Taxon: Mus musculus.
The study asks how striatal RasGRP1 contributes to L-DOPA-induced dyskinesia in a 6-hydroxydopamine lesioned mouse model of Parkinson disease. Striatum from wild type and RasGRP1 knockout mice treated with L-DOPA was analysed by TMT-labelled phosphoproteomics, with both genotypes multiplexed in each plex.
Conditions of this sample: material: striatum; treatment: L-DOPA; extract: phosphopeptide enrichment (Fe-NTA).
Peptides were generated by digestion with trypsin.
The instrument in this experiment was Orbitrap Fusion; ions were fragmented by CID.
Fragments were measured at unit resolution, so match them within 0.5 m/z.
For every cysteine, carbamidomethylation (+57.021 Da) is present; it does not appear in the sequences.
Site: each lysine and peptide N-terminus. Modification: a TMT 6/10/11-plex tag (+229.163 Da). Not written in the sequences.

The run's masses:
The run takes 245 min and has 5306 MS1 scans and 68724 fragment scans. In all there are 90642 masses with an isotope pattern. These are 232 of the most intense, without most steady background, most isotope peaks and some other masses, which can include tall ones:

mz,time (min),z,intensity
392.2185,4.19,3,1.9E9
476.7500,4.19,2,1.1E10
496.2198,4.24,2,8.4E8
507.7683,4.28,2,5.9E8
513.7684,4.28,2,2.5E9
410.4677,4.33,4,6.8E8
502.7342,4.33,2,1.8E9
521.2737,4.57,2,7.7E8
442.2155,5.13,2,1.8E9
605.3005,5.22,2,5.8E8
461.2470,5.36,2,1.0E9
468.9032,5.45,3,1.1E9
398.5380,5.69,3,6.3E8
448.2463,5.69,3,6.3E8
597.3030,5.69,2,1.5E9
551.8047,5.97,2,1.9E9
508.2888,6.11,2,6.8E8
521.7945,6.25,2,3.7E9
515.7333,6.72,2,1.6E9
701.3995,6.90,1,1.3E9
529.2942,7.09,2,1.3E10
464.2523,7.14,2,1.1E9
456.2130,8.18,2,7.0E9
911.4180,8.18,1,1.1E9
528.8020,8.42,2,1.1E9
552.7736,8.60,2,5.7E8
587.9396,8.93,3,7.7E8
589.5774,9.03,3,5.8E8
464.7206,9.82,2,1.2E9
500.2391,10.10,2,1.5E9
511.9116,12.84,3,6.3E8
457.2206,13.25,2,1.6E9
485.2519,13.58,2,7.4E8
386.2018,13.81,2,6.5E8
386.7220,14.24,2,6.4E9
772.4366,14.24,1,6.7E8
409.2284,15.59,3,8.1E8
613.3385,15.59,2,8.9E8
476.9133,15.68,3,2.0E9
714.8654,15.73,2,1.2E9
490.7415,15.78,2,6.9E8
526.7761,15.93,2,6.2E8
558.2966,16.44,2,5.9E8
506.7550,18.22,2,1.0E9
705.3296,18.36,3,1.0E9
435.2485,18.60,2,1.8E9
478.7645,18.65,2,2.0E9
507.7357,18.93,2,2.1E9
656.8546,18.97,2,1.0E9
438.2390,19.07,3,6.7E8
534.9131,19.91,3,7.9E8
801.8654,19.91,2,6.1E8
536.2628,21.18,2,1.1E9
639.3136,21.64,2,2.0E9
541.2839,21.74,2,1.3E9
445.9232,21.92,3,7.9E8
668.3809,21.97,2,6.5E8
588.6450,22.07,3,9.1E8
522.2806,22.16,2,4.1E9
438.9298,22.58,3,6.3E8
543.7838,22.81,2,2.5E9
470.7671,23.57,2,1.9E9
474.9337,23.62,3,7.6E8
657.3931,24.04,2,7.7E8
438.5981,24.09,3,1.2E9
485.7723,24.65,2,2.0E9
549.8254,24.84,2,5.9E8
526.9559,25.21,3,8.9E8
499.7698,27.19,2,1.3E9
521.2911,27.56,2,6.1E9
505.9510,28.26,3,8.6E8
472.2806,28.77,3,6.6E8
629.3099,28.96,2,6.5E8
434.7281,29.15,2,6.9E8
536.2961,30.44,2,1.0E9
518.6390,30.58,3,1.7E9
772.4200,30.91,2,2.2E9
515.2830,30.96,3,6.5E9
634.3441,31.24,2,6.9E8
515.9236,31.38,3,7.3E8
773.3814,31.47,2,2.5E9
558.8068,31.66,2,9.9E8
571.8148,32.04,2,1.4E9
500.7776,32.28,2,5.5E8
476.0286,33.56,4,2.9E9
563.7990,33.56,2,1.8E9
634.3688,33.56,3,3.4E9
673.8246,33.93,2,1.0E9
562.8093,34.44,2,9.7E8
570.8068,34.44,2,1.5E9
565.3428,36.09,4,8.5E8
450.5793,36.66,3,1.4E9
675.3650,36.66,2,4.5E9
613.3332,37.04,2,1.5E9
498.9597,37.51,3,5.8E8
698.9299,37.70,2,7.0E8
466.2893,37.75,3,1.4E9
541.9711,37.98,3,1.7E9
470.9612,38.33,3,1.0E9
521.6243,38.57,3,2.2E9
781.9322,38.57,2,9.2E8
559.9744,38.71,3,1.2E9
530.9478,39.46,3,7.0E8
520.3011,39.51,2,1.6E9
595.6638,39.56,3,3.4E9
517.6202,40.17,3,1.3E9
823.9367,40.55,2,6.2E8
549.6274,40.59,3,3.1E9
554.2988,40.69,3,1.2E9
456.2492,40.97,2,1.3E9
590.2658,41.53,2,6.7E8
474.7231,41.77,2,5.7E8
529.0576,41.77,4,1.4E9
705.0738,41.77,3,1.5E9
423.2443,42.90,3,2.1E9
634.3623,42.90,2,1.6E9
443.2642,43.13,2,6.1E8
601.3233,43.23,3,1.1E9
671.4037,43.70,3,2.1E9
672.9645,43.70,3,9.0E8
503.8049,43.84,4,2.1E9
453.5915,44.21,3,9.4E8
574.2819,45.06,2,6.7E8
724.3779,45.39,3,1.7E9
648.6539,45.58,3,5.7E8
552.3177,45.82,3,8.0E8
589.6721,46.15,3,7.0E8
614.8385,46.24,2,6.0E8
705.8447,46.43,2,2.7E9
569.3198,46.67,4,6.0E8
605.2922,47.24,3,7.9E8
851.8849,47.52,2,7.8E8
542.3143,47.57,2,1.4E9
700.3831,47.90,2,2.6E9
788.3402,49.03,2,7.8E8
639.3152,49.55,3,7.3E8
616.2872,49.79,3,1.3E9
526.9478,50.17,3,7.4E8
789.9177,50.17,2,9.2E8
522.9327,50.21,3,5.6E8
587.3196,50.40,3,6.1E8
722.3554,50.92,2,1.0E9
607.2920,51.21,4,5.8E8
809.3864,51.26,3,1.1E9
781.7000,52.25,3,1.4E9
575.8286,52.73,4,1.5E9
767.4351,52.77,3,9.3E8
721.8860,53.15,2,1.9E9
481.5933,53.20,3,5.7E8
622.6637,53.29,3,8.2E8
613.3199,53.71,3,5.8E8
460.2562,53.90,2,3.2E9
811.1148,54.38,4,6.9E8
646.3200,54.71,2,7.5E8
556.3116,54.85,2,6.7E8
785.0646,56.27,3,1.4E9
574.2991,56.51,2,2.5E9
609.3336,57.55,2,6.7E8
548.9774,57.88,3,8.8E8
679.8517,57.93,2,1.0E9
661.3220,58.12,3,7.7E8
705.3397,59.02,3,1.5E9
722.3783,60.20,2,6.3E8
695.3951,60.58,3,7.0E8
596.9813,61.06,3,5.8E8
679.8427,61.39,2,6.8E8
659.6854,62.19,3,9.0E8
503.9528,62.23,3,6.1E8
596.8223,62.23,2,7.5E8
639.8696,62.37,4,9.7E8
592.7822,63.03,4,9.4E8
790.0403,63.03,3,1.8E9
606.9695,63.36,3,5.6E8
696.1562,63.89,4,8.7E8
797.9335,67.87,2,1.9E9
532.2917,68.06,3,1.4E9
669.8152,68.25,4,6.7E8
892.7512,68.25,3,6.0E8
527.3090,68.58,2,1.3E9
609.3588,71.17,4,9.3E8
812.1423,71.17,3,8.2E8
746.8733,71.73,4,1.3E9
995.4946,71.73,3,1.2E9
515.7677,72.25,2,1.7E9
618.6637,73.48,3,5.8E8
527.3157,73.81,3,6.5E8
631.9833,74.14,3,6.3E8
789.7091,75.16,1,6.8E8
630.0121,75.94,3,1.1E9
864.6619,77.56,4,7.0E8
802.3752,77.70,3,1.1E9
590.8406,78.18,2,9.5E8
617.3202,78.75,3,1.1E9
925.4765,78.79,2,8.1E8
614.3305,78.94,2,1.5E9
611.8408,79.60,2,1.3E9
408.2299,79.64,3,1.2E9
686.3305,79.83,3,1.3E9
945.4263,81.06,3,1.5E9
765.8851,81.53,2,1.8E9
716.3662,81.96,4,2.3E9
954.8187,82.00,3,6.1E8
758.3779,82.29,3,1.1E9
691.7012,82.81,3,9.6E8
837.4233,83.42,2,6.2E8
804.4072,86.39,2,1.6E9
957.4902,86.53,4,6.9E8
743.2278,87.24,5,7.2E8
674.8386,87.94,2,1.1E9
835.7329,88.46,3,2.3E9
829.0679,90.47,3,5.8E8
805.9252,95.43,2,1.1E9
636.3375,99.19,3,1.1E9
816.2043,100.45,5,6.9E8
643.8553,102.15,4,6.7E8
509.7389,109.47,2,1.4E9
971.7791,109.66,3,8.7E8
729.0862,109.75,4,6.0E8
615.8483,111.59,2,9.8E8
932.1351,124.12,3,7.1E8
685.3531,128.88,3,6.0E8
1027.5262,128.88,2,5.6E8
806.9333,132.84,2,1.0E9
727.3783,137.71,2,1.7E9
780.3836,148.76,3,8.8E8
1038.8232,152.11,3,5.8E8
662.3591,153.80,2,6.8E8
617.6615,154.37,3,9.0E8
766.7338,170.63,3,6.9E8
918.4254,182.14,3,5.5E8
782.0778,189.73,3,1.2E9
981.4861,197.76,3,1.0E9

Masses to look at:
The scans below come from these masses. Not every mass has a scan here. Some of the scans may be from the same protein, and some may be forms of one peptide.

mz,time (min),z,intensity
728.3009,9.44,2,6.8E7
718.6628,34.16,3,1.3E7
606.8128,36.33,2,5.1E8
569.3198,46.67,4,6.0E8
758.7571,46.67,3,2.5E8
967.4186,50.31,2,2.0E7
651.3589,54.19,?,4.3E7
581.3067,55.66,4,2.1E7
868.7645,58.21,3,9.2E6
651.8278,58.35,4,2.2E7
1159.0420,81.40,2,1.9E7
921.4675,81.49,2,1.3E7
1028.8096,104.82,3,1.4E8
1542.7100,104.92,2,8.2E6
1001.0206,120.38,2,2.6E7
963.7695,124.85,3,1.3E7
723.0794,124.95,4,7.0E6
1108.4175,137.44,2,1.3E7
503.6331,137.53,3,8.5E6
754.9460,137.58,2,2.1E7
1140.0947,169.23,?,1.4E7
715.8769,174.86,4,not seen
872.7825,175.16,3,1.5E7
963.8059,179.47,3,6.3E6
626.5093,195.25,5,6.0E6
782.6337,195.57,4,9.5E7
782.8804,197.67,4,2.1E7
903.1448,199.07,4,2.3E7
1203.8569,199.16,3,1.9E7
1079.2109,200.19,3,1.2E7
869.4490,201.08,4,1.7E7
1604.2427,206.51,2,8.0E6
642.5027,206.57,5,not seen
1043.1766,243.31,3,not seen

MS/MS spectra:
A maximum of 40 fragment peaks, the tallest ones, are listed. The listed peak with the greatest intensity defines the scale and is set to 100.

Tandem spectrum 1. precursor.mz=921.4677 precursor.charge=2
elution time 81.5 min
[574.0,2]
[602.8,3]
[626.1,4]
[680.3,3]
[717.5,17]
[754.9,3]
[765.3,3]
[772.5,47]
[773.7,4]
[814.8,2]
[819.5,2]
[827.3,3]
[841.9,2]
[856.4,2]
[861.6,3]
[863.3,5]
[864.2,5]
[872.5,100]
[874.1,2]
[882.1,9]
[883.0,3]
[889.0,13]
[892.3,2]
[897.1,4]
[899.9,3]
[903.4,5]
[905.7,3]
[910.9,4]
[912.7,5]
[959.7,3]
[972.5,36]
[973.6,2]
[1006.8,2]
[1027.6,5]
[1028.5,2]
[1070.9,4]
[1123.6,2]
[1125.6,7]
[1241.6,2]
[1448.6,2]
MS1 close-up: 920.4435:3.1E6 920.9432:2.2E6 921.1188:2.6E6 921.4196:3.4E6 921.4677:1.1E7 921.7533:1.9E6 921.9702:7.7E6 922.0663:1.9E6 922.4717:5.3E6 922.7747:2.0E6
Assigned peaks: 872.5 precursor-H3PO4++; 772.5 y5; 972.5 b8-H3PO4; 717.5 b5; 1125.6 y8; 912.7 precursor-H2O++; 1027.6 y8-H3PO4; 903.4 b7; 973.6 b8-H3PO4 M+1; 1028.5 y8-H3PO4 M+1; 1448.6 b12-H2O
Peptide: SITADGES(ph)PPTTK (confidence 90%)

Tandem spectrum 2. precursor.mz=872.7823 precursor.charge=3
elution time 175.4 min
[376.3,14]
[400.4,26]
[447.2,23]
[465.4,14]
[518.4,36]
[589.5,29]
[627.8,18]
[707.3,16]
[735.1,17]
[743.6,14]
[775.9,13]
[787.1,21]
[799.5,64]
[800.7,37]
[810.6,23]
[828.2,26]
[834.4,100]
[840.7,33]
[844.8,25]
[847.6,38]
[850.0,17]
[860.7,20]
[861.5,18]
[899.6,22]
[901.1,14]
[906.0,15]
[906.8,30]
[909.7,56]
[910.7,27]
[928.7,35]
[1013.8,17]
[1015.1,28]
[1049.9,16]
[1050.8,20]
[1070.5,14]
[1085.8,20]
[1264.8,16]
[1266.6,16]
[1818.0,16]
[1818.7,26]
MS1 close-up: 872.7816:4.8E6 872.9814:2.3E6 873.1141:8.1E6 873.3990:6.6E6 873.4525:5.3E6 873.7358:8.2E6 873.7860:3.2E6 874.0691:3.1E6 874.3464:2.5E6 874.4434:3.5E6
Assigned peaks: 799.5 y6; 909.7 b14++; 800.7 y6 M+1; 518.4 y3; 928.7 y7; 589.5 y4; 400.4 y6++; 844.8 b13++ or y14-H3PO4++; 810.6 y13++; 447.2 y2; 899.6 b7-H3PO4; 1085.8 b18++; 860.7 b14-H3PO4++; 627.8 y10++; 1818.0 b14; 1049.9 b17++; 1264.8 b10-H3PO4; 743.6 b5; 376.3 y1
Peptide: TLVLSSS(ph)PTS(ph)PTQEPLAAAK (confidence 65%) or TLVLSSS(ph)PT(ph)SPTQEPLAAAK (confidence 10%) or TLVLSS(ph)SPTS(ph)PTQEPLAAAK (confidence 10%) or anything else (confidence 15%)
Too few site-determining ions to place the modification firmly.

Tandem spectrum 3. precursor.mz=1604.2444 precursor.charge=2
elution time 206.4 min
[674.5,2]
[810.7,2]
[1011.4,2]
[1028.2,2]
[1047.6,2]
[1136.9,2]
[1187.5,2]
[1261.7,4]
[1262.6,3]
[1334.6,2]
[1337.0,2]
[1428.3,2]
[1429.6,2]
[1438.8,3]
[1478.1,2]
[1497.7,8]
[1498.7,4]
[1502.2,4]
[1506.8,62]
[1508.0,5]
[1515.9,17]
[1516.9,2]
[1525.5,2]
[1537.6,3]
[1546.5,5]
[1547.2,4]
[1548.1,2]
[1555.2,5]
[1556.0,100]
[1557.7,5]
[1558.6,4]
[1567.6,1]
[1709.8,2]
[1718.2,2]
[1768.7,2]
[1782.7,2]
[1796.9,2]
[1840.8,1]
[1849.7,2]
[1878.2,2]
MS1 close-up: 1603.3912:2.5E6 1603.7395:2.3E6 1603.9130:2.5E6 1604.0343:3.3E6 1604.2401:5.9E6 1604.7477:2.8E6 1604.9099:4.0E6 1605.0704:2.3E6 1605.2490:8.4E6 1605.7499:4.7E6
Assigned peaks: 1557.7 y15-H3PO4; 1558.6 y15-H3PO4 M+1; 1768.7 b16-H3PO4; 1849.7 b16-NH3
Peptide: RLS(ph)LESEGANEGATAAPELS(ph)ALEEAFR (confidence 15%) or RLSLES(ph)EGANEGATAAPELS(ph)ALEEAFR (confidence 10%) or RLS(ph)LESEGANEGAT(ph)AAPELSALEEAFR (confidence 10%) or RLS(ph)LES(ph)EGANEGATAAPELSALEEAFR (confidence 10%) or anything else (confidence 55%)
Too few site-determining ions to place the modification firmly.

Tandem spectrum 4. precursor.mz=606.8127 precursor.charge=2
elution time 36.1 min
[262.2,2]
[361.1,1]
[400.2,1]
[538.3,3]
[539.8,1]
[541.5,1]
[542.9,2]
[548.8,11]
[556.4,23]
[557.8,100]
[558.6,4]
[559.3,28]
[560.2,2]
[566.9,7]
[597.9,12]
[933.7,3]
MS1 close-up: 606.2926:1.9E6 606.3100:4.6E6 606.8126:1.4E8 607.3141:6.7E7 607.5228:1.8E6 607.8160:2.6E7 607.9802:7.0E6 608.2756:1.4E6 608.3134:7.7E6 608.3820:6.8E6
Assigned peaks: 557.8 precursor-H3PO4++; 559.3 y5; 556.4 b4-H3PO4; 597.9 precursor-H2O++; 262.2 y2; 560.2 y5 M+1; 400.2 b2; 361.1 y3
Peptide: AVSS(ph)PTVSR (confidence 70%) or AVS(ph)SPTVSR (confidence 30%)
Too few site-determining ions to place the modification firmly.

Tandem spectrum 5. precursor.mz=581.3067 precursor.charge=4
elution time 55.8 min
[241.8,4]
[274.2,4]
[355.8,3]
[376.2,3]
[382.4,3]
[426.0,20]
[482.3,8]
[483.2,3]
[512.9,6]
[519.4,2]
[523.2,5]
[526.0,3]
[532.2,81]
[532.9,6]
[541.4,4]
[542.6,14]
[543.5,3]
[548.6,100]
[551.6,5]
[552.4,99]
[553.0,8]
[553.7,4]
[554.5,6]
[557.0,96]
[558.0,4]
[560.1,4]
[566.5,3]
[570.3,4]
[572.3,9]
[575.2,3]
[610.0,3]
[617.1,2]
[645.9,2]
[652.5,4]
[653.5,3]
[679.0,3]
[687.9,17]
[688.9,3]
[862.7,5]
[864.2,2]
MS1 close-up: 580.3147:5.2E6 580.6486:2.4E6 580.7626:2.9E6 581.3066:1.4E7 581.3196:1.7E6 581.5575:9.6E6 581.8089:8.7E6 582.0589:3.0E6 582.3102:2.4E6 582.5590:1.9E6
Assigned peaks: 548.6 b14-H3PO4+++; 557.0 precursor-H3PO4++++; 426.0 y8++; 687.9 b11-H3PO4++; 482.3 y4; 274.2 y2; 652.5 y6; 483.2 y4 M+1; 610.0 b9++
Peptide: PIRPGHYPASS(ph)PTAVHAVR (confidence 90%) or PIRPGHYPAS(ph)SPTAVHAVR (confidence 5%)
Too few site-determining ions to place the modification firmly.

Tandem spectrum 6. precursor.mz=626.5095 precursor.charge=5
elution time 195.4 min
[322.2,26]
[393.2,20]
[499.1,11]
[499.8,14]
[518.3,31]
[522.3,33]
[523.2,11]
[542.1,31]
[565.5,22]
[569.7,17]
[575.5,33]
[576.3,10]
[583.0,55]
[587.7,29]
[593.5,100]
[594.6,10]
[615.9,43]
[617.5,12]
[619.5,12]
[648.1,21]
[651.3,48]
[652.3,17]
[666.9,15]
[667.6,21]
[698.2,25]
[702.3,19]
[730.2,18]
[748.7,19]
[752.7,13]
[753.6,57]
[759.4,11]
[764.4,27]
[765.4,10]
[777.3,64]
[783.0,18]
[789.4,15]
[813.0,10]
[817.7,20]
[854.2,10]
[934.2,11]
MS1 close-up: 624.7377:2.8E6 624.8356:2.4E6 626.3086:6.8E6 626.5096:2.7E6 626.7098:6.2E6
Assigned peaks: 777.3 b12++; 583.0 y10++; 651.3 y5; 522.3 y4; 518.3 y9++; 764.4 y6; 322.2 y2; 393.2 y3; 702.3 y13++; 652.3 y5 M+1; 666.9 y12++; 752.7 y14++; 523.2 y4 M+1; 934.2 b16++; 765.4 y6 M+1
Peptide: RLSLES(ph)EGANEGATAAPELSALEEAFR as its M+1 isotope (confidence 35%) or RLSLESEGANEGATAAPELS(ph)ALEEAFR as its M+1 isotope (confidence 20%) or RLS(ph)LESEGANEGATAAPELSALEEAFR as its M+1 isotope (confidence 20%) or RLSLESEGANEGAT(ph)AAPELSALEEAFR as its M+1 isotope (confidence 15%)
Too few site-determining ions to place the modification firmly.

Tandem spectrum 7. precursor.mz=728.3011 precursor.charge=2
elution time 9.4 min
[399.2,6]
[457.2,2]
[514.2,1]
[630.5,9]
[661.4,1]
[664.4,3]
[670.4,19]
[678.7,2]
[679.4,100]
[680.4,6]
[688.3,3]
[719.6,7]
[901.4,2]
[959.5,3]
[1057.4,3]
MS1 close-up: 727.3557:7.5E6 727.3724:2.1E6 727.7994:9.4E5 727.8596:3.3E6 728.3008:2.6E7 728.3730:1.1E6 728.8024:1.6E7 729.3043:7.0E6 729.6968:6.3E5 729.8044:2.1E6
Assigned peaks: 679.4 precursor-H3PO4++; 399.2 y3; 959.5 b7-H3PO4; 457.2 b3-H3PO4; 901.4 y7; 514.2 y4
Peptide: ASS(ph)EEEDHSR (confidence 50%) or AS(ph)SEEEDHSR (confidence 40%)
Too few site-determining ions to place the modification firmly.

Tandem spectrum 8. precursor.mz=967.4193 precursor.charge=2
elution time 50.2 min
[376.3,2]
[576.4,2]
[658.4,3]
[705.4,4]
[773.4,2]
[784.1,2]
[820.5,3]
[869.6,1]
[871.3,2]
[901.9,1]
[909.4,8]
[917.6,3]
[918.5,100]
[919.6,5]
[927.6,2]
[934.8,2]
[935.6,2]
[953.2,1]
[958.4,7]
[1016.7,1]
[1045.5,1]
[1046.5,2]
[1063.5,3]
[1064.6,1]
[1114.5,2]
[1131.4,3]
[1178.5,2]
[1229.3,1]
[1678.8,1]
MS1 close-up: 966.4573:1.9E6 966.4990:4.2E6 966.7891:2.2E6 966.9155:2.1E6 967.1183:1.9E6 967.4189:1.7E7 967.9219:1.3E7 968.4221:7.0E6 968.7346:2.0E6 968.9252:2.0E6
Assigned peaks: 918.5 precursor-H3PO4++; 958.4 precursor-H2O++; 705.4 y4; 820.5 y5; 1063.5 y7; 1131.4 b8-H3PO4; 917.6 y6-H2O; 658.4 b4-H3PO4; 376.3 y1; 1178.5 y8; 1114.5 b7; 773.4 b5-H3PO4; 576.4 y3; 871.3 b5; 1045.5 y7-H2O; 1064.6 y7 M+1
Peptide: ETES(ph)DQDDEAEK (confidence 55%) or ET(ph)ESDQDDEAEK (confidence 45%)
Too few site-determining ions to place the modification firmly.

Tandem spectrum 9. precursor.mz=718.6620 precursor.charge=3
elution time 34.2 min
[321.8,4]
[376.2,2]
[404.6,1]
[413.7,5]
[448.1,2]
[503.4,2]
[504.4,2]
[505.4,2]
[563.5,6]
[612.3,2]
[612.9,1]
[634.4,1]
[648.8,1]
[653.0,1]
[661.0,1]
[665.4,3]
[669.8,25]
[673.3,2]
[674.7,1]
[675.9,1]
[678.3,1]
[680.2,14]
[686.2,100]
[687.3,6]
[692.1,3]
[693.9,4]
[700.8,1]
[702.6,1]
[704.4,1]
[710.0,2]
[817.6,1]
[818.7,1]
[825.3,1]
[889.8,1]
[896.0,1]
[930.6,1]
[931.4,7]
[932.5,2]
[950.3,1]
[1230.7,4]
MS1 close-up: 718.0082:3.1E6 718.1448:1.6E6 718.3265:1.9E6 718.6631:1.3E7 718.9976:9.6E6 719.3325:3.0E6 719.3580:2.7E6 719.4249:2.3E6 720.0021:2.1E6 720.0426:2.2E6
Assigned peaks: -
Peptide: no peptide assigned

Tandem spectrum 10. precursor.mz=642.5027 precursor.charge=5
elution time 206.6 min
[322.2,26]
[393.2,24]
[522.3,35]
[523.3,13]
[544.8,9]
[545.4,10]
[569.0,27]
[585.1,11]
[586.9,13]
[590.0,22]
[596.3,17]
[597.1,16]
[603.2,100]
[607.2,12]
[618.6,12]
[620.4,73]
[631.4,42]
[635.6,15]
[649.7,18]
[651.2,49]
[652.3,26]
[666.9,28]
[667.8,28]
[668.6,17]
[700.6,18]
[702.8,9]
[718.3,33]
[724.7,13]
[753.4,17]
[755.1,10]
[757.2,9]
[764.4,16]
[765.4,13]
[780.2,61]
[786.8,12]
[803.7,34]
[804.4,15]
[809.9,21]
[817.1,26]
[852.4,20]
Assigned peaks: 603.2 b7++; 651.2 y5; 631.4 b8++ or y11++; 522.3 y4; 803.7 b13-H3PO4++; 666.9 b9++ or y12++; 817.1 y16++ or b12++; 322.2 y2; 652.3 y5 M+1; 393.2 y3; 852.4 b13++; 764.4 y6; 523.3 y4 M+1; 702.8 y13++
Peptide: RLS(ph)LES(ph)EGANEGATAAPELSALEEAFR as its M+1 isotope (confidence 25%) or RLSLESEGANEGAT(ph)AAPELS(ph)ALEEAFR as its M+1 isotope (confidence 25%) or RLSLES(ph)EGANEGATAAPELS(ph)ALEEAFR as its M+1 isotope (confidence 10%) or RLS(ph)LESEGANEGATAAPELS(ph)ALEEAFR as its M+1 isotope (confidence 10%) or anything else (confidence 30%)
Too few site-determining ions to place the modification firmly.

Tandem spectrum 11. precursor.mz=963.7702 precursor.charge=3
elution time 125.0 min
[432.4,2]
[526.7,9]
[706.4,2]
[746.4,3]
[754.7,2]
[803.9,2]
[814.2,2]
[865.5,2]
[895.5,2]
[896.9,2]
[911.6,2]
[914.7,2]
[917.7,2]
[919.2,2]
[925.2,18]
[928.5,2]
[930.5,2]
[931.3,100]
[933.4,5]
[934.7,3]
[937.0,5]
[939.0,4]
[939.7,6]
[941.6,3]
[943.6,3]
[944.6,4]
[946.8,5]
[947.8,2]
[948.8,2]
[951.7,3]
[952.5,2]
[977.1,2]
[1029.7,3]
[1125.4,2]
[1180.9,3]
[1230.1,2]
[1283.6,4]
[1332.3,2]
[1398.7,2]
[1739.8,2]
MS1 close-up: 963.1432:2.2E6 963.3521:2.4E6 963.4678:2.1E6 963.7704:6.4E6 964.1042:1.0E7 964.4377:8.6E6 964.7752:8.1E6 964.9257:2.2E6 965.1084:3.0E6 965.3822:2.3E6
Assigned peaks: 931.3 precursor-H3PO4+++; 526.7 b6-H3PO4++; 1283.6 y10; 1180.9 y18-H3PO4++; 746.4 b9++; 432.4 b2; 1739.8 y14; 1398.7 y11
Peptide: SDKGHS(ph)PEDDWTEFSSEEIR (confidence 85%) or anything else (confidence 15%)

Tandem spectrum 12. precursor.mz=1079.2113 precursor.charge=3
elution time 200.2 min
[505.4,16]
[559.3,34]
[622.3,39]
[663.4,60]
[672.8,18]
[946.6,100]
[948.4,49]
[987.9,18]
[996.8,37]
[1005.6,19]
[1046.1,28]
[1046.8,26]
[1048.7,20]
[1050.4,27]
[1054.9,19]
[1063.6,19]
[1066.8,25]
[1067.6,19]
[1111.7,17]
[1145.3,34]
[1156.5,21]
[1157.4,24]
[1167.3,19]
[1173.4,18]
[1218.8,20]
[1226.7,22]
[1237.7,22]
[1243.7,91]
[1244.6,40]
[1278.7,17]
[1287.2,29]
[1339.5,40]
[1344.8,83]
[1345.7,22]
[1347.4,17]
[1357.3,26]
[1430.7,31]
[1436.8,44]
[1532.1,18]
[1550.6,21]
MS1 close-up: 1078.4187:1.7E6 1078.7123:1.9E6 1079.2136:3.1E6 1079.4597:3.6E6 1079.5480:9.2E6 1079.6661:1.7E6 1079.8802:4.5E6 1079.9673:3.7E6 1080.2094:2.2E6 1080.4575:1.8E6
Assigned peaks: 946.6 b14++; 1243.7 y10; 1344.8 y11; 663.4 y4; 948.4 y7; 1436.8 b10; 1339.5 y22++; 1244.6 y10 M+1; 622.3 y10++; 559.3 b3; 1430.7 b24++; 1287.2 b21++; 1046.8 precursor-H3PO4+++; 1357.3 b23-H2O++; 1345.7 y11 M+1; 1005.6 y17++; 987.9 b15-H2O++; 505.4 y2
Peptide: SLEPCDNT(ph)PIIDNITPVVDGISAEK (confidence 85%) or S(ph)LEPCDNTPIIDNITPVVDGISAEK (confidence 5%)
Too few site-determining ions to place the modification firmly.

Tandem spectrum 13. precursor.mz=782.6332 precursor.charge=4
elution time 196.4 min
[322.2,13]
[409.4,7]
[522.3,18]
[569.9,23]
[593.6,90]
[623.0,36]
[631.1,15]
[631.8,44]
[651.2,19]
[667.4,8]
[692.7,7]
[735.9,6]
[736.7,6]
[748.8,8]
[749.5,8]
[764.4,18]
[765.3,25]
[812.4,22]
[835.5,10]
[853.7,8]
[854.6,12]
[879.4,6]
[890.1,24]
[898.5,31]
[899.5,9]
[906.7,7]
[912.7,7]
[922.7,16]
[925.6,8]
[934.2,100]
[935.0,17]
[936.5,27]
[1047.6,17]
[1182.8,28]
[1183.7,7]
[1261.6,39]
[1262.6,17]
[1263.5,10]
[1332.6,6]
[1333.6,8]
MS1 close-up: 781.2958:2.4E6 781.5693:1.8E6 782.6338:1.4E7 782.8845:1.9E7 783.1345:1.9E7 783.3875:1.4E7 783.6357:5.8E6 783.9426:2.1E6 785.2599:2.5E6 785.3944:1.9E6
Assigned peaks: 934.2 b16++; 631.8 y11++; 1261.6 y11; 898.5 b15++; 1182.8 b21++; 812.4 b13++; 651.2 y5; 522.3 y4; 764.4 y6; 1262.6 y11 M+1; 922.7 y8; 322.2 y2; 835.5 y7; 748.8 b11++; 1332.6 y12
Peptide: RLSLES(ph)EGANEGATAAPELSALEEAFR (confidence 45%) or RLSLESEGANEGAT(ph)AAPELSALEEAFR (confidence 25%) or RLS(ph)LESEGANEGATAAPELSALEEAFR (confidence 20%)
Too few site-determining ions to place the modification firmly.

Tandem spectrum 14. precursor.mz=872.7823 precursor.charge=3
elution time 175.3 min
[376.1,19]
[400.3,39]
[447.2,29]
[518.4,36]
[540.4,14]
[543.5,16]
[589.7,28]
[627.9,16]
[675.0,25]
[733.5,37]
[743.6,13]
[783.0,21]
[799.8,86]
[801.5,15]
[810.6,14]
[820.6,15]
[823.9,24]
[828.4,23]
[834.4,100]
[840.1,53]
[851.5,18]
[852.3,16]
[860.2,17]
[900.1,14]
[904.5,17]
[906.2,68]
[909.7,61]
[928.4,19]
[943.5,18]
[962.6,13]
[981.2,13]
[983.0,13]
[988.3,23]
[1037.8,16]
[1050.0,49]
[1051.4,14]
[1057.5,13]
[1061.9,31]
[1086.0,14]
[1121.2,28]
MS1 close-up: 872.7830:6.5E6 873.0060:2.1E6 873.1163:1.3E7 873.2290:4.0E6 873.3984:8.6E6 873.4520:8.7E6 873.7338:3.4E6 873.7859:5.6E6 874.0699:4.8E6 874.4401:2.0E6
Assigned peaks: 909.7 b14++; 840.1 precursor-H3PO4+++; 1050.0 b17++; 400.3 y6++; 518.4 y3; 447.2 y2; 1121.2 b19++; 928.4 y7; 376.1 y1; 1037.8 y17++; 627.9 y10++; 810.6 y13++; 1086.0 b18++; 743.6 b5; 981.2 y16++
Peptide: TLVLSSS(ph)PTS(ph)PTQEPLAAAK (confidence 55%) or TLVLSS(ph)SPTS(ph)PTQEPLAAAK (confidence 10%) or TLVLSS(ph)S(ph)PTSPTQEPLAAAK (confidence 5%) or TLVLS(ph)SSPTS(ph)PTQEPLAAAK (confidence 5%) or anything else (confidence 25%)
Too few site-determining ions to place the modification firmly.

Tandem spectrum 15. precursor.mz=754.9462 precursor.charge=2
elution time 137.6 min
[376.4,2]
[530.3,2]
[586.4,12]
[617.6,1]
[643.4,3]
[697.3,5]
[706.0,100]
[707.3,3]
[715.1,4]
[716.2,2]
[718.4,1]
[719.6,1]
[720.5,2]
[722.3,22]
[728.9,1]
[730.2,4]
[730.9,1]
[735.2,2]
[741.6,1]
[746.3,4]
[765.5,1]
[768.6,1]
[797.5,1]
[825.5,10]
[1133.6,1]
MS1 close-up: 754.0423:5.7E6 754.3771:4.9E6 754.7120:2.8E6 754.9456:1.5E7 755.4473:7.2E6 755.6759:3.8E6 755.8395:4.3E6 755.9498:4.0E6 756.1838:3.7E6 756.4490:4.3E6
Assigned peaks: 706.0 precursor-H3PO4++; 586.4 y3; 825.5 b7-H3PO4; 643.4 b5; 530.3 b4; 768.6 y5-H3PO4; 1133.6 b9
Peptide: SAAALLS(ph)PIK (confidence 90%)

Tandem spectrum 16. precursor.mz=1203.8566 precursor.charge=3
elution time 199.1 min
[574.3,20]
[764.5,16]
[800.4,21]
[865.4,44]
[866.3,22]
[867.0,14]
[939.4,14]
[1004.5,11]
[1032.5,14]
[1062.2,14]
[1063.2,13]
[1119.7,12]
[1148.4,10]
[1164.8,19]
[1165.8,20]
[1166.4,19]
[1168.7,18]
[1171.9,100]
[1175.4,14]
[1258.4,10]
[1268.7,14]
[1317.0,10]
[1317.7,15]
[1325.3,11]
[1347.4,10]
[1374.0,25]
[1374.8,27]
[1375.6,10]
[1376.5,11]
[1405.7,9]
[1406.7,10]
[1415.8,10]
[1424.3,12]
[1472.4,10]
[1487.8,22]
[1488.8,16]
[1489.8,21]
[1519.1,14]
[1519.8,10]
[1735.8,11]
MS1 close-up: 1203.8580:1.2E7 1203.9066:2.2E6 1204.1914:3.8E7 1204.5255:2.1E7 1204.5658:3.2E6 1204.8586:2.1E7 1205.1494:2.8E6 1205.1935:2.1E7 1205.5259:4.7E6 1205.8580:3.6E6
Assigned peaks: 865.4 y6; 1374.8 b23-H3PO4++ or b10; 866.3 y6 M+1; 1487.8 b11; 800.4 b5; 574.3 b3; 764.5 y5; 1488.8 b11 M+1; 1032.5 b7; 1062.2 y17++; 1519.1 y25++ or y26-H3PO4++; 1004.5 y16++ or a7; 1317.0 b21++; 1405.7 y23++
Peptide: MNVPETMNEVLDMS(ph)DDEGEDAITGDTDK (confidence 85%) or anything else (confidence 15%)

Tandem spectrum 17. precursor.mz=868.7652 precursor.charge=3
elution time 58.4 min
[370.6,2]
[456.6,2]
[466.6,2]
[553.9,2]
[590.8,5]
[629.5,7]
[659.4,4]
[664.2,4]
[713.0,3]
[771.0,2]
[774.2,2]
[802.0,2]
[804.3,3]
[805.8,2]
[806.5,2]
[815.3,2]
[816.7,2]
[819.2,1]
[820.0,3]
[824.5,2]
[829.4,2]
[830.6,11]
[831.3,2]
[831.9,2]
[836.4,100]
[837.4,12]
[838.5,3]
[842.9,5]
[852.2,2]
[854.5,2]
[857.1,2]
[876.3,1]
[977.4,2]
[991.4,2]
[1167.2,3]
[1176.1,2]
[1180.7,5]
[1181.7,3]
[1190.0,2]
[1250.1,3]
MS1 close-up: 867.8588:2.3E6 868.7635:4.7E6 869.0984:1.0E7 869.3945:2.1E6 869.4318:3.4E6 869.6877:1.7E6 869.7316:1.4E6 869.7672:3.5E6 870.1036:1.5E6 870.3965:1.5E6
Assigned peaks: 836.4 precursor-H3PO4+++; 590.8 b6++; 1180.7 b6; 664.2 y10-H3PO4++; 713.0 y10++; 1181.7 b6 M+1; 805.8 y12++; 977.4 b4-NH3
Peptide: YKEDADS(ph)PTEDGEKPR (confidence 75%) or YKEDADSPT(ph)EDGEKPR (confidence 15%)
Too few site-determining ions to place the modification firmly.

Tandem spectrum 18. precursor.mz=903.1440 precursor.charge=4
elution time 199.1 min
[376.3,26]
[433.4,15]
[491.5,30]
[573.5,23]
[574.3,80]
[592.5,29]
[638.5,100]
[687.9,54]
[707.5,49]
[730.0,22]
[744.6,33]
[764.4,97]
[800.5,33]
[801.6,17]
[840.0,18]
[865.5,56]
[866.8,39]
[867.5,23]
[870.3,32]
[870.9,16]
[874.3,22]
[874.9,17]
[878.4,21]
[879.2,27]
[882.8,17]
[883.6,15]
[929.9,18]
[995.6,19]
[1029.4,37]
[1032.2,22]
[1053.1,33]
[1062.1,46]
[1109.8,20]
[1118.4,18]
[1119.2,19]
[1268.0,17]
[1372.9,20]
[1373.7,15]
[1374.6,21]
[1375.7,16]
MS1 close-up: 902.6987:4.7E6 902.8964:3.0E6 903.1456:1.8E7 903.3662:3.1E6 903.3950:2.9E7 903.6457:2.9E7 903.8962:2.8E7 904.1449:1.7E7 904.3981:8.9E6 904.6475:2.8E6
The same neutral mass as scan 16, in a different charge state and at about the same time. Shared peaks include that scan's b3, b5, y5, y6 and y17++.
Assigned peaks: 638.5 b9++; 764.4 y5; 574.3 b3; 865.5 y6; 687.9 b10++; 707.5 y4; 1062.1 y17++; 800.5 b5; 744.6 b11++; 491.5 y2; 592.5 y3; 376.3 y1; 867.5 b13++; 1374.6 b10 or b23-H3PO4++; 1372.9 b22++; 995.6 y16-H2O++; 929.9 y15-H2O++; 1118.4 y18++; 801.6 b5 M+1; 1268.0 b21-H3PO4++; 433.4 y6++
Peptide: MNVPETMNEVLDMS(ph)DDEGEDAITGDTDK (confidence 90%)

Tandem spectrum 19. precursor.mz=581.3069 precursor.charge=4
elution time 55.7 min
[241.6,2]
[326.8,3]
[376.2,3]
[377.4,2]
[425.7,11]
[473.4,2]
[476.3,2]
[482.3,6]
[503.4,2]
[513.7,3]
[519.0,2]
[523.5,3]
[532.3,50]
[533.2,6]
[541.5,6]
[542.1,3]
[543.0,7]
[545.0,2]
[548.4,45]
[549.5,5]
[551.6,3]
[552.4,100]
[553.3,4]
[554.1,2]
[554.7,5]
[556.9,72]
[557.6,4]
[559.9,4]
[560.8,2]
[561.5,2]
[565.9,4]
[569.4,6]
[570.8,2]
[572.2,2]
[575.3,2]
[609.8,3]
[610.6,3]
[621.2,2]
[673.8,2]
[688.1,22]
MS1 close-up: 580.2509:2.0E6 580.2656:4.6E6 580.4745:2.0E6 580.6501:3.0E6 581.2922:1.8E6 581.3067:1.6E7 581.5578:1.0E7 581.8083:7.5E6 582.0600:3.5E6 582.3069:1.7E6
Assigned peaks: -
Peptide: no confident match

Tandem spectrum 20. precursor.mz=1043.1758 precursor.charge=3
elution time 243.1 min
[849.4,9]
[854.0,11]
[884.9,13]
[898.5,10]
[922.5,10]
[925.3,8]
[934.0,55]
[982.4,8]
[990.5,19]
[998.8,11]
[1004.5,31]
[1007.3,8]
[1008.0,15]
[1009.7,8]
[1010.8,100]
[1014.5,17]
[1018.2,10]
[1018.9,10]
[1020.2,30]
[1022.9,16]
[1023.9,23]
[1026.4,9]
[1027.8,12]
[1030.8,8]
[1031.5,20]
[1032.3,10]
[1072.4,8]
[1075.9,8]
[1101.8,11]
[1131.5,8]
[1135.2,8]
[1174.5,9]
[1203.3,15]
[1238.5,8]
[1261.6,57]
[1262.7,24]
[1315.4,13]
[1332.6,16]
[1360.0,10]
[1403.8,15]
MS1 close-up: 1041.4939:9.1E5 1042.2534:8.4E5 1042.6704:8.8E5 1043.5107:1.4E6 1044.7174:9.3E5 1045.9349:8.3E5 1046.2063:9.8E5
Assigned peaks: 1010.8 precursor-H3PO4+++; 1261.6 y11; 934.0 b16++; 1262.7 y11 M+1; 1332.6 y12; 1403.8 y13 or b25++; 1315.4 y25++; 1101.8 b8 or y22-H3PO4++; 854.0 b14-H2O++; 922.5 y8; 898.5 b15++ or b6-NH3; 982.4 b17++
Peptide: RLSLESEGANEGAT(ph)AAPELSALEEAFR (confidence 60%) or RLSLES(ph)EGANEGATAAPELSALEEAFR (confidence 15%) or RLS(ph)LESEGANEGATAAPELSALEEAFR (confidence 10%)
Too few site-determining ions to place the modification firmly.

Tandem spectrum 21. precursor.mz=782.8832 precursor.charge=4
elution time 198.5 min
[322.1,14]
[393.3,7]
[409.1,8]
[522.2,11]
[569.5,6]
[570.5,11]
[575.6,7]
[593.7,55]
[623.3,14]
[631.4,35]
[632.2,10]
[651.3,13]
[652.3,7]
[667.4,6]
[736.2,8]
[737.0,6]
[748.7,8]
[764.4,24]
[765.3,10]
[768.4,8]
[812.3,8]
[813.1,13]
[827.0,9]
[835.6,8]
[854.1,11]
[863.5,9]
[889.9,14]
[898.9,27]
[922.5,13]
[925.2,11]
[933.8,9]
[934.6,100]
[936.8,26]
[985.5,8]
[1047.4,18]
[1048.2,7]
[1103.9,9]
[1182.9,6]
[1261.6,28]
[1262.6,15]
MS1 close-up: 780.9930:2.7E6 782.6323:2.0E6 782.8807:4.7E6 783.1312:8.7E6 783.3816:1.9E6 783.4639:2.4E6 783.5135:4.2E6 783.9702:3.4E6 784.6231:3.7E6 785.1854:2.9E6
Assigned peaks: 934.6 b16++; 631.4 y11++; 1261.6 y11; 898.9 b15++; 764.4 y6; 1047.4 b18++; 1262.6 y11 M+1; 889.9 b15-H2O++; 322.1 y2; 813.1 b13++; 651.3 y5; 922.5 y8; 522.2 y4; 765.3 y6 M+1; 863.5 b14++; 1103.9 b19++; 748.7 b11++; 835.6 y7; 393.3 y3; 652.3 y5 M+1
Peptide: RLSLES(ph)EGAN(deam)EGATAAPELSALEEAFR (confidence 70%) or RLSLESEGANEGAT(ph)AAPELSALEEAFR as its M+1 isotope (confidence 10%) or RLSLES(ph)EGANEGATAAPELSALEEAFR as its M+1 isotope (confidence 5%) or anything else (confidence 15%)

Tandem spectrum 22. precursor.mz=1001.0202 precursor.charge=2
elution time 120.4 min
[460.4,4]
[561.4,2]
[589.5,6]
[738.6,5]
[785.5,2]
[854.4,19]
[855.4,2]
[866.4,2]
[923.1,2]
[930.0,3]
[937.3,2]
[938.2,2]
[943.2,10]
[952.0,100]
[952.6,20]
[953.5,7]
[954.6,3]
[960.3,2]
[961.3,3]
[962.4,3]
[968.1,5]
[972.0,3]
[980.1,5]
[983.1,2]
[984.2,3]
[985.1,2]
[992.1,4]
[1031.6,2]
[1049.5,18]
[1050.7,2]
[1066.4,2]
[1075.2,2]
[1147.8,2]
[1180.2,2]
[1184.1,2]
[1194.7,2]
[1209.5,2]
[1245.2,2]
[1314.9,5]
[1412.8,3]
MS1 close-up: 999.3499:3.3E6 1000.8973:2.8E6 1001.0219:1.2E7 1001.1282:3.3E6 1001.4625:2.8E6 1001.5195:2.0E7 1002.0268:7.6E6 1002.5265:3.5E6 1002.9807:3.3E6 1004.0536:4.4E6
Assigned peaks: 952.0 precursor-H3PO4++; 952.6 y6 or b6; 854.4 b6-H3PO4; 1049.5 b7 or y7; 589.5 b3; 738.6 y4; 1314.9 y10-H3PO4; 992.1 precursor-H2O++; 460.4 b2; 1412.8 y10; 561.4 a3; 785.5 b5; 855.4 b6-H3PO4 M+1
Peptide: TEEPVS(ph)PLTAYQK (confidence 98%)

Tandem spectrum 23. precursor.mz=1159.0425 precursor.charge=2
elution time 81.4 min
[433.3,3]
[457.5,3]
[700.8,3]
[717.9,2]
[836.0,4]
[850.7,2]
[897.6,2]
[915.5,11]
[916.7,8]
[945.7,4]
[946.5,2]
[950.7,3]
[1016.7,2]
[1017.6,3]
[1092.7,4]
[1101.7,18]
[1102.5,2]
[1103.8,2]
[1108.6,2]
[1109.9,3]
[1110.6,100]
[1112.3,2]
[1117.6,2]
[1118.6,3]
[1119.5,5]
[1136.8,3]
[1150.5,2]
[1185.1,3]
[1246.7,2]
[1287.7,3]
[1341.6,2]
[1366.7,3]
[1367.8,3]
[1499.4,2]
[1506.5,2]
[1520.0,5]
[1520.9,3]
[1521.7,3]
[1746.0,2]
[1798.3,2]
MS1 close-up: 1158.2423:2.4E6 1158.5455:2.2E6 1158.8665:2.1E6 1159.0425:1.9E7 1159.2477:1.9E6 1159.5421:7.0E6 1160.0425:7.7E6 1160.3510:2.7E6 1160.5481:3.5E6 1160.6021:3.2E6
Assigned peaks: 915.5 y7; 916.7 y7 M+1; 1520.0 y12; 1520.9 y12 M+1; 433.3 y2; 897.6 y7-H2O; 1117.6 y9; 1341.6 y11-H2O; 1246.7 y10; 1102.5 b8-H3PO4
Peptide: SAS(ph)QDCIETTPGAQEGK (confidence 55%) or S(ph)ASQDCIETTPGAQEGK (confidence 40%)
Too few site-determining ions to place the modification firmly.

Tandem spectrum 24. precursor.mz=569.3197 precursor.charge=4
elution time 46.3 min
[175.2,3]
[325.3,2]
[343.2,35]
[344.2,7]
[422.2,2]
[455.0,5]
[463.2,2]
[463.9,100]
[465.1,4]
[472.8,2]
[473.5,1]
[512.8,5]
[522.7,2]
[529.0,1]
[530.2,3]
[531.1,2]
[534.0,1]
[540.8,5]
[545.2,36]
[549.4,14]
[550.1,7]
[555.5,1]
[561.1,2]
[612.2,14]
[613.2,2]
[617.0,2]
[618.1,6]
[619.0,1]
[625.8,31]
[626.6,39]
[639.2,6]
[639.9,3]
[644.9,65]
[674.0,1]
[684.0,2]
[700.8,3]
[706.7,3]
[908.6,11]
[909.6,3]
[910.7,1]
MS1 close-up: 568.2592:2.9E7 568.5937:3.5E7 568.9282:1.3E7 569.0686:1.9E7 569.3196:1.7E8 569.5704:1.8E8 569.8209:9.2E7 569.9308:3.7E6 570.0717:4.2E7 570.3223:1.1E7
Assigned peaks: 463.9 b5-H3PO4++; 644.9 b12+++; 545.2 precursor-H3PO4++++; 343.2 y3; 625.8 y10++; 612.2 y6; 549.4 b9-NH3+++ or b9-H2O+++; 908.6 b11++; 175.2 y1; 700.8 b14+++; 617.0 y10-H2O++; 613.2 y6 M+1
Peptide: AANKT(ph)PPKSPGDPAR (confidence 90%) or AANKTPPKS(ph)PGDPAR (confidence 5%)
Too few site-determining ions to place the modification firmly.

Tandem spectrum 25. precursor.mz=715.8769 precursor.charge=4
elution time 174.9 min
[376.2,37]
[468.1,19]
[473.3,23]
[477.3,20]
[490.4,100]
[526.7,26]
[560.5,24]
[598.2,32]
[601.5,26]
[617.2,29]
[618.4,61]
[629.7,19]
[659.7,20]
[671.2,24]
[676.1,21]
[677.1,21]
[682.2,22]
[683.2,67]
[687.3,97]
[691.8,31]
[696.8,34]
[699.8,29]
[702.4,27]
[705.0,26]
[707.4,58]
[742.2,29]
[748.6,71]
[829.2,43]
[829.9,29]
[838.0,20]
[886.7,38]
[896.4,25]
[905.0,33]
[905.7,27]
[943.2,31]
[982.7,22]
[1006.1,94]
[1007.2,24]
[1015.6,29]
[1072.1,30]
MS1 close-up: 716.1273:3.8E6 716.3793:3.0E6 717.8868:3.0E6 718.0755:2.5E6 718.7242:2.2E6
Assigned peaks: 490.4 y2; 1006.1 b17-H2O++; 618.4 y3; 886.7 b14++; 376.2 y1; 905.0 y14++; 943.2 b15++; 691.8 precursor-H3PO4++++; 829.9 b13++; 702.4 y4-NH3; 473.3 y2-NH3
Peptide: GLS(ph)LDSAVPEDHQLLGSLTQNK (confidence 50%) or GLSLDS(ph)AVPEDHQLLGSLTQNK (confidence 40%)
Too few site-determining ions to place the modification firmly.

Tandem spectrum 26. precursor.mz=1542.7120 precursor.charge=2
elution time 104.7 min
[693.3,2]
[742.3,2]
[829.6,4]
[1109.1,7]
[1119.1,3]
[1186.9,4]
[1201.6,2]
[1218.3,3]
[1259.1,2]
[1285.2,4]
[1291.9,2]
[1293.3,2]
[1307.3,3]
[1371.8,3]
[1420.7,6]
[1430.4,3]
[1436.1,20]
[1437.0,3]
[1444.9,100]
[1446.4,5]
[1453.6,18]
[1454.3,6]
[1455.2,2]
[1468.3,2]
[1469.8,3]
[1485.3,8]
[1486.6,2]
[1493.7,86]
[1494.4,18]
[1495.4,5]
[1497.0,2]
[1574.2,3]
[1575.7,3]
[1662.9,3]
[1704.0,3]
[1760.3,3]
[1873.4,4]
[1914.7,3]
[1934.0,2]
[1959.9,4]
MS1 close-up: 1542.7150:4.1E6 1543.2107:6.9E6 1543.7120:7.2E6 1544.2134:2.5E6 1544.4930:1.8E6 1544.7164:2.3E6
Assigned peaks: 1444.9 b6; 1493.7 precursor-H3PO4++; 1420.7 b18-H3PO4++; 1186.9 b4; 829.6 b3; 1760.3 b9; 1574.2 b7; 1291.9 b16-H3PO4++
Peptide: KLEKEEEEGISQES(ph)S(ph)EEEQ (confidence 85%) or KLEKEEEEGIS(ph)QES(ph)SEEEQ (confidence 5%) or KLEKEEEEGIS(ph)QESS(ph)EEEQ (confidence 5%)
Too few site-determining ions to place the modification firmly.

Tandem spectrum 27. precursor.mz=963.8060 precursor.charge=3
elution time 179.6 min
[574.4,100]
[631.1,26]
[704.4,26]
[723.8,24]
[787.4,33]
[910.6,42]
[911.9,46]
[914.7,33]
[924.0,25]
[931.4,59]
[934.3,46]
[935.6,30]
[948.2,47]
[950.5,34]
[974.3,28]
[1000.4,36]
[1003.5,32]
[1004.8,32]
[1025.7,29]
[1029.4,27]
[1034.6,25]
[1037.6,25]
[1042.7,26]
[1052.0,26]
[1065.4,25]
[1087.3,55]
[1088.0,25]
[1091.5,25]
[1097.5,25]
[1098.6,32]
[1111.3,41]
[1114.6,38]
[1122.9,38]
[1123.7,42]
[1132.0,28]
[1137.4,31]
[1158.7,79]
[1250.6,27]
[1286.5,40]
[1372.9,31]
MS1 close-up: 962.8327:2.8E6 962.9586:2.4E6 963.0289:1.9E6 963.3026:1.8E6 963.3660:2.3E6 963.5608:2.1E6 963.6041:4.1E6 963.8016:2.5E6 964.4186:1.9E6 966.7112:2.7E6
Assigned peaks: 574.4 y3; 1158.7 b20++; 931.4 precursor-H3PO4+++; 1087.3 b18++; 910.6 b14++; 1122.9 b19++; 787.4 y6; 1052.0 b17++; 1097.5 b8-H2O
Peptide: S(ph)QEGGFLSQTEECGLGLAAAPTK (confidence 30%) or SQEGGFLS(ph)QTEECGLGLAAAPTK (confidence 15%) or SQEGGFLSQT(ph)EECGLGLAAAPTK (confidence 10%) or anything else (confidence 45%)
Too few site-determining ions to place the modification firmly.

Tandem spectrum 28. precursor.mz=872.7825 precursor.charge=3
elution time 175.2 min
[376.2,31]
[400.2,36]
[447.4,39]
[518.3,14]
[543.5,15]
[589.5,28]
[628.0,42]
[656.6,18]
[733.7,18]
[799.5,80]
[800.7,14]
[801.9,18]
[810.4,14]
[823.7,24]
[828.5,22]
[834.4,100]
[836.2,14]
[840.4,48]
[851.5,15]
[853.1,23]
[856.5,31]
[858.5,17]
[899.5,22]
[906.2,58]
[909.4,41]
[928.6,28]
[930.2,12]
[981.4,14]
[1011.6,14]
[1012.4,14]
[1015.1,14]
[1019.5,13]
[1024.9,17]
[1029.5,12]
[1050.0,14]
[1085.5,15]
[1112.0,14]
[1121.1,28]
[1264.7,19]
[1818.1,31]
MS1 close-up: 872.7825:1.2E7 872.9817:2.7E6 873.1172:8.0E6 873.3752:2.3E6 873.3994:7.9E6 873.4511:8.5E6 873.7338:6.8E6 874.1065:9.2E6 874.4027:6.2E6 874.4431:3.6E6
Assigned peaks: 799.5 y6; 840.4 precursor-H3PO4+++; 628.0 y10++; 909.4 b14++ or b15-H3PO4++; 447.4 y2; 400.2 y6++; 1818.1 b14; 376.2 y1; 1121.1 b19++; 589.5 y4; 928.6 y7; 899.5 b7-H3PO4; 1264.7 b10-H3PO4; 656.6 b4; 801.9 y13-H2O++ or y13-NH3++; 543.5 b3; 1085.5 b18++; 836.2 b13-H2O++; 1112.0 b19-H2O++; 981.4 y16++; 800.7 y6 M+1; 1050.0 b17++; 518.3 y3; 810.4 y13++
Peptide: TLVLSSS(ph)PTS(ph)PTQEPLAAAK (confidence 40%) or TLVLS(ph)SSPTS(ph)PTQEPLAAAK (confidence 25%) or TLVLSS(ph)SPTS(ph)PTQEPLAAAK (confidence 15%) or TLVLSSS(ph)PT(ph)SPTQEPLAAAK (confidence 5%) or anything else (confidence 15%)
Too few site-determining ions to place the modification firmly.

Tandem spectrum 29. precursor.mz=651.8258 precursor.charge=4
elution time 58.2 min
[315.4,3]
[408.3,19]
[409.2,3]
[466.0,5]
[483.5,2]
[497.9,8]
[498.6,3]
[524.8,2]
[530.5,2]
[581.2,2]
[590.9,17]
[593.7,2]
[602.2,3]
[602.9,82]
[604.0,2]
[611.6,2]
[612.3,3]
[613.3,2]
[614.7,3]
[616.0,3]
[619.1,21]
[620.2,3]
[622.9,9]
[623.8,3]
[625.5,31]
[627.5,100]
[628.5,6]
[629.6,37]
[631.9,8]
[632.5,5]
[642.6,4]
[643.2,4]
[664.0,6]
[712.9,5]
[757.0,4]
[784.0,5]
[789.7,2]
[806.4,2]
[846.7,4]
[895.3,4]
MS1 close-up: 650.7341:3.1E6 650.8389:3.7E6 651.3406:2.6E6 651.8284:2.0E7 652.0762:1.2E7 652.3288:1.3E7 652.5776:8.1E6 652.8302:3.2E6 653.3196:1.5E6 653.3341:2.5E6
Assigned peaks: 627.5 precursor-H3PO4++++; 629.6 y9++ or y3; 625.5 b7-H3PO4++; 619.1 y14+++; 408.3 y5++; 590.9 b6++; 497.9 b4++; 664.0 y10-H3PO4++; 712.9 y10++; 846.7 b11-H3PO4++; 757.0 y12-H3PO4++
Peptide: YKEDADS(ph)PTEDGEKPR (confidence 90%) or YKEDADSPT(ph)EDGEKPR (confidence 10%)
Too few site-determining ions to place the modification firmly.

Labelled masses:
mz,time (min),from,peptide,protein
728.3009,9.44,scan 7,ASS(ph)EEEDHSR (site uncertain),Ank3
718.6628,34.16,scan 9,unknown,-
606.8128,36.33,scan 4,AVSS(ph)PTVSR (site uncertain),Tppp
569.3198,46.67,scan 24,AANKT(ph)PPKSPGDPAR (site uncertain),Tppp
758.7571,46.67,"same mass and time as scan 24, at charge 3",AANKT(ph)PPKSPGDPAR (site uncertain),Tppp
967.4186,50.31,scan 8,ETES(ph)DQDDEAEK (site uncertain),a variant or close relative of Ank3
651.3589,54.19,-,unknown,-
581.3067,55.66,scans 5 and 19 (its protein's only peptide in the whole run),PIRPGHYPASS(ph)PTAVHAVR (site uncertain),Kif5c (rests on one peptide)
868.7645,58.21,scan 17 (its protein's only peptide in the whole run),YKEDADS(ph)PTEDGEKPR (site uncertain),Mgrn1 (rests on one peptide)
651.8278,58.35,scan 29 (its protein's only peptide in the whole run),YKEDADS(ph)PTEDGEKPR (site uncertain),Mgrn1 (rests on one peptide)
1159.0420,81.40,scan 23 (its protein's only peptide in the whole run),SAS(ph)QDCIETTPGAQEGK (site uncertain),Apba2 (rests on one peptide)
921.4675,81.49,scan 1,SITADGES(ph)PPTTK,Cacna1c
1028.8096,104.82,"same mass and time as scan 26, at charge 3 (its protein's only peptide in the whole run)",KLEKEEEEGISQES(ph)S(ph)EEEQ (site uncertain),Hmga1 (rests on one peptide)
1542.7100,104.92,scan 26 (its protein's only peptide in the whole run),KLEKEEEEGISQES(ph)S(ph)EEEQ (site uncertain),Hmga1 (rests on one peptide)
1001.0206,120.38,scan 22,TEEPVS(ph)PLTAYQK,Ank3
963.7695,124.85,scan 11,SDKGHS(ph)PEDDWTEFSSEEIR,Ank3
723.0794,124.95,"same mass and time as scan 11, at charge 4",SDKGHS(ph)PEDDWTEFSSEEIR,Ank3
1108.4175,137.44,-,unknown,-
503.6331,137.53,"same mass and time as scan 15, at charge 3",SAAALLS(ph)PIK,Ank3
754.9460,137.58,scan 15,SAAALLS(ph)PIK,Ank3
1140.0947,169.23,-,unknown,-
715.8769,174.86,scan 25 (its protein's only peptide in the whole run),GLS(ph)LDSAVPEDHQLLGSLTQNK (site uncertain),Tph2 (rests on one peptide)
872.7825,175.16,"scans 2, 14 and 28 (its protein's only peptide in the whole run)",TLVLSSS(ph)PTS(ph)PTQEPLAAAK (uncertain),"Rab3ip, if the peptide is right (rests on one peptide)"
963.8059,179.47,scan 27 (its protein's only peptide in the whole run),S(ph)QEGGFLSQTEECGLGLAAAPTK (only a guess),"Panx2, if the peptide is right (rests on one peptide)"
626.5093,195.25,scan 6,RLSLES(ph)EGANEGATAAPELSALEEAFR as its M+1 isotope (site uncertain),Tppp
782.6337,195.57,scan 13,RLSLES(ph)EGANEGATAAPELSALEEAFR (site uncertain),Tppp
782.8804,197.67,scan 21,RLSLES(ph)EGAN(deam)EGATAAPELSALEEAFR (modification uncertain),Tppp
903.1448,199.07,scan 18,MNVPETMNEVLDMS(ph)DDEGEDAITGDTDK,a variant or close relative of Ank3
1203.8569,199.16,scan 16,MNVPETMNEVLDMS(ph)DDEGEDAITGDTDK,a variant or close relative of Ank3
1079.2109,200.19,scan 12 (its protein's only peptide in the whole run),SLEPCDNT(ph)PIIDNITPVVDGISAEK (site uncertain),Kif5c (rests on one peptide)
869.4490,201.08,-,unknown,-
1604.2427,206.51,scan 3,RLS(ph)LESEGANEGATAAPELS(ph)ALEEAFR (only a guess),"Tppp, if the peptide is right"
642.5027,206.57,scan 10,RLS(ph)LES(ph)EGANEGATAAPELSALEEAFR as its M+1 isotope (only a guess),"Tppp, if the peptide is right"
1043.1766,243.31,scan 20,RLSLESEGANEGAT(ph)AAPELSALEEAFR (site uncertain),Tppp

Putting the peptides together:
- Scans 4, 6, 13, 20, 21 and 24: 3 peptides of Tubulin polymerization-promoting protein (Tppp, Q7TQD2). These scans cover residues 11-25, 29-55 and 156-164 of its 218 residues. Scans 3 and 10 may belong here too.
- Scans 5 and 12: 2 peptides of Kinesin heavy chain isoform 5C (Kif5c, P28738). These scans cover residues 389-413 and 924-942 of its 956 residues.
- Scans 7, 8, 11, 15, 16, 18 and 22: 6 peptides of 480-kDa ankyrinG (Ank3, W6PPR4) or of its close relatives.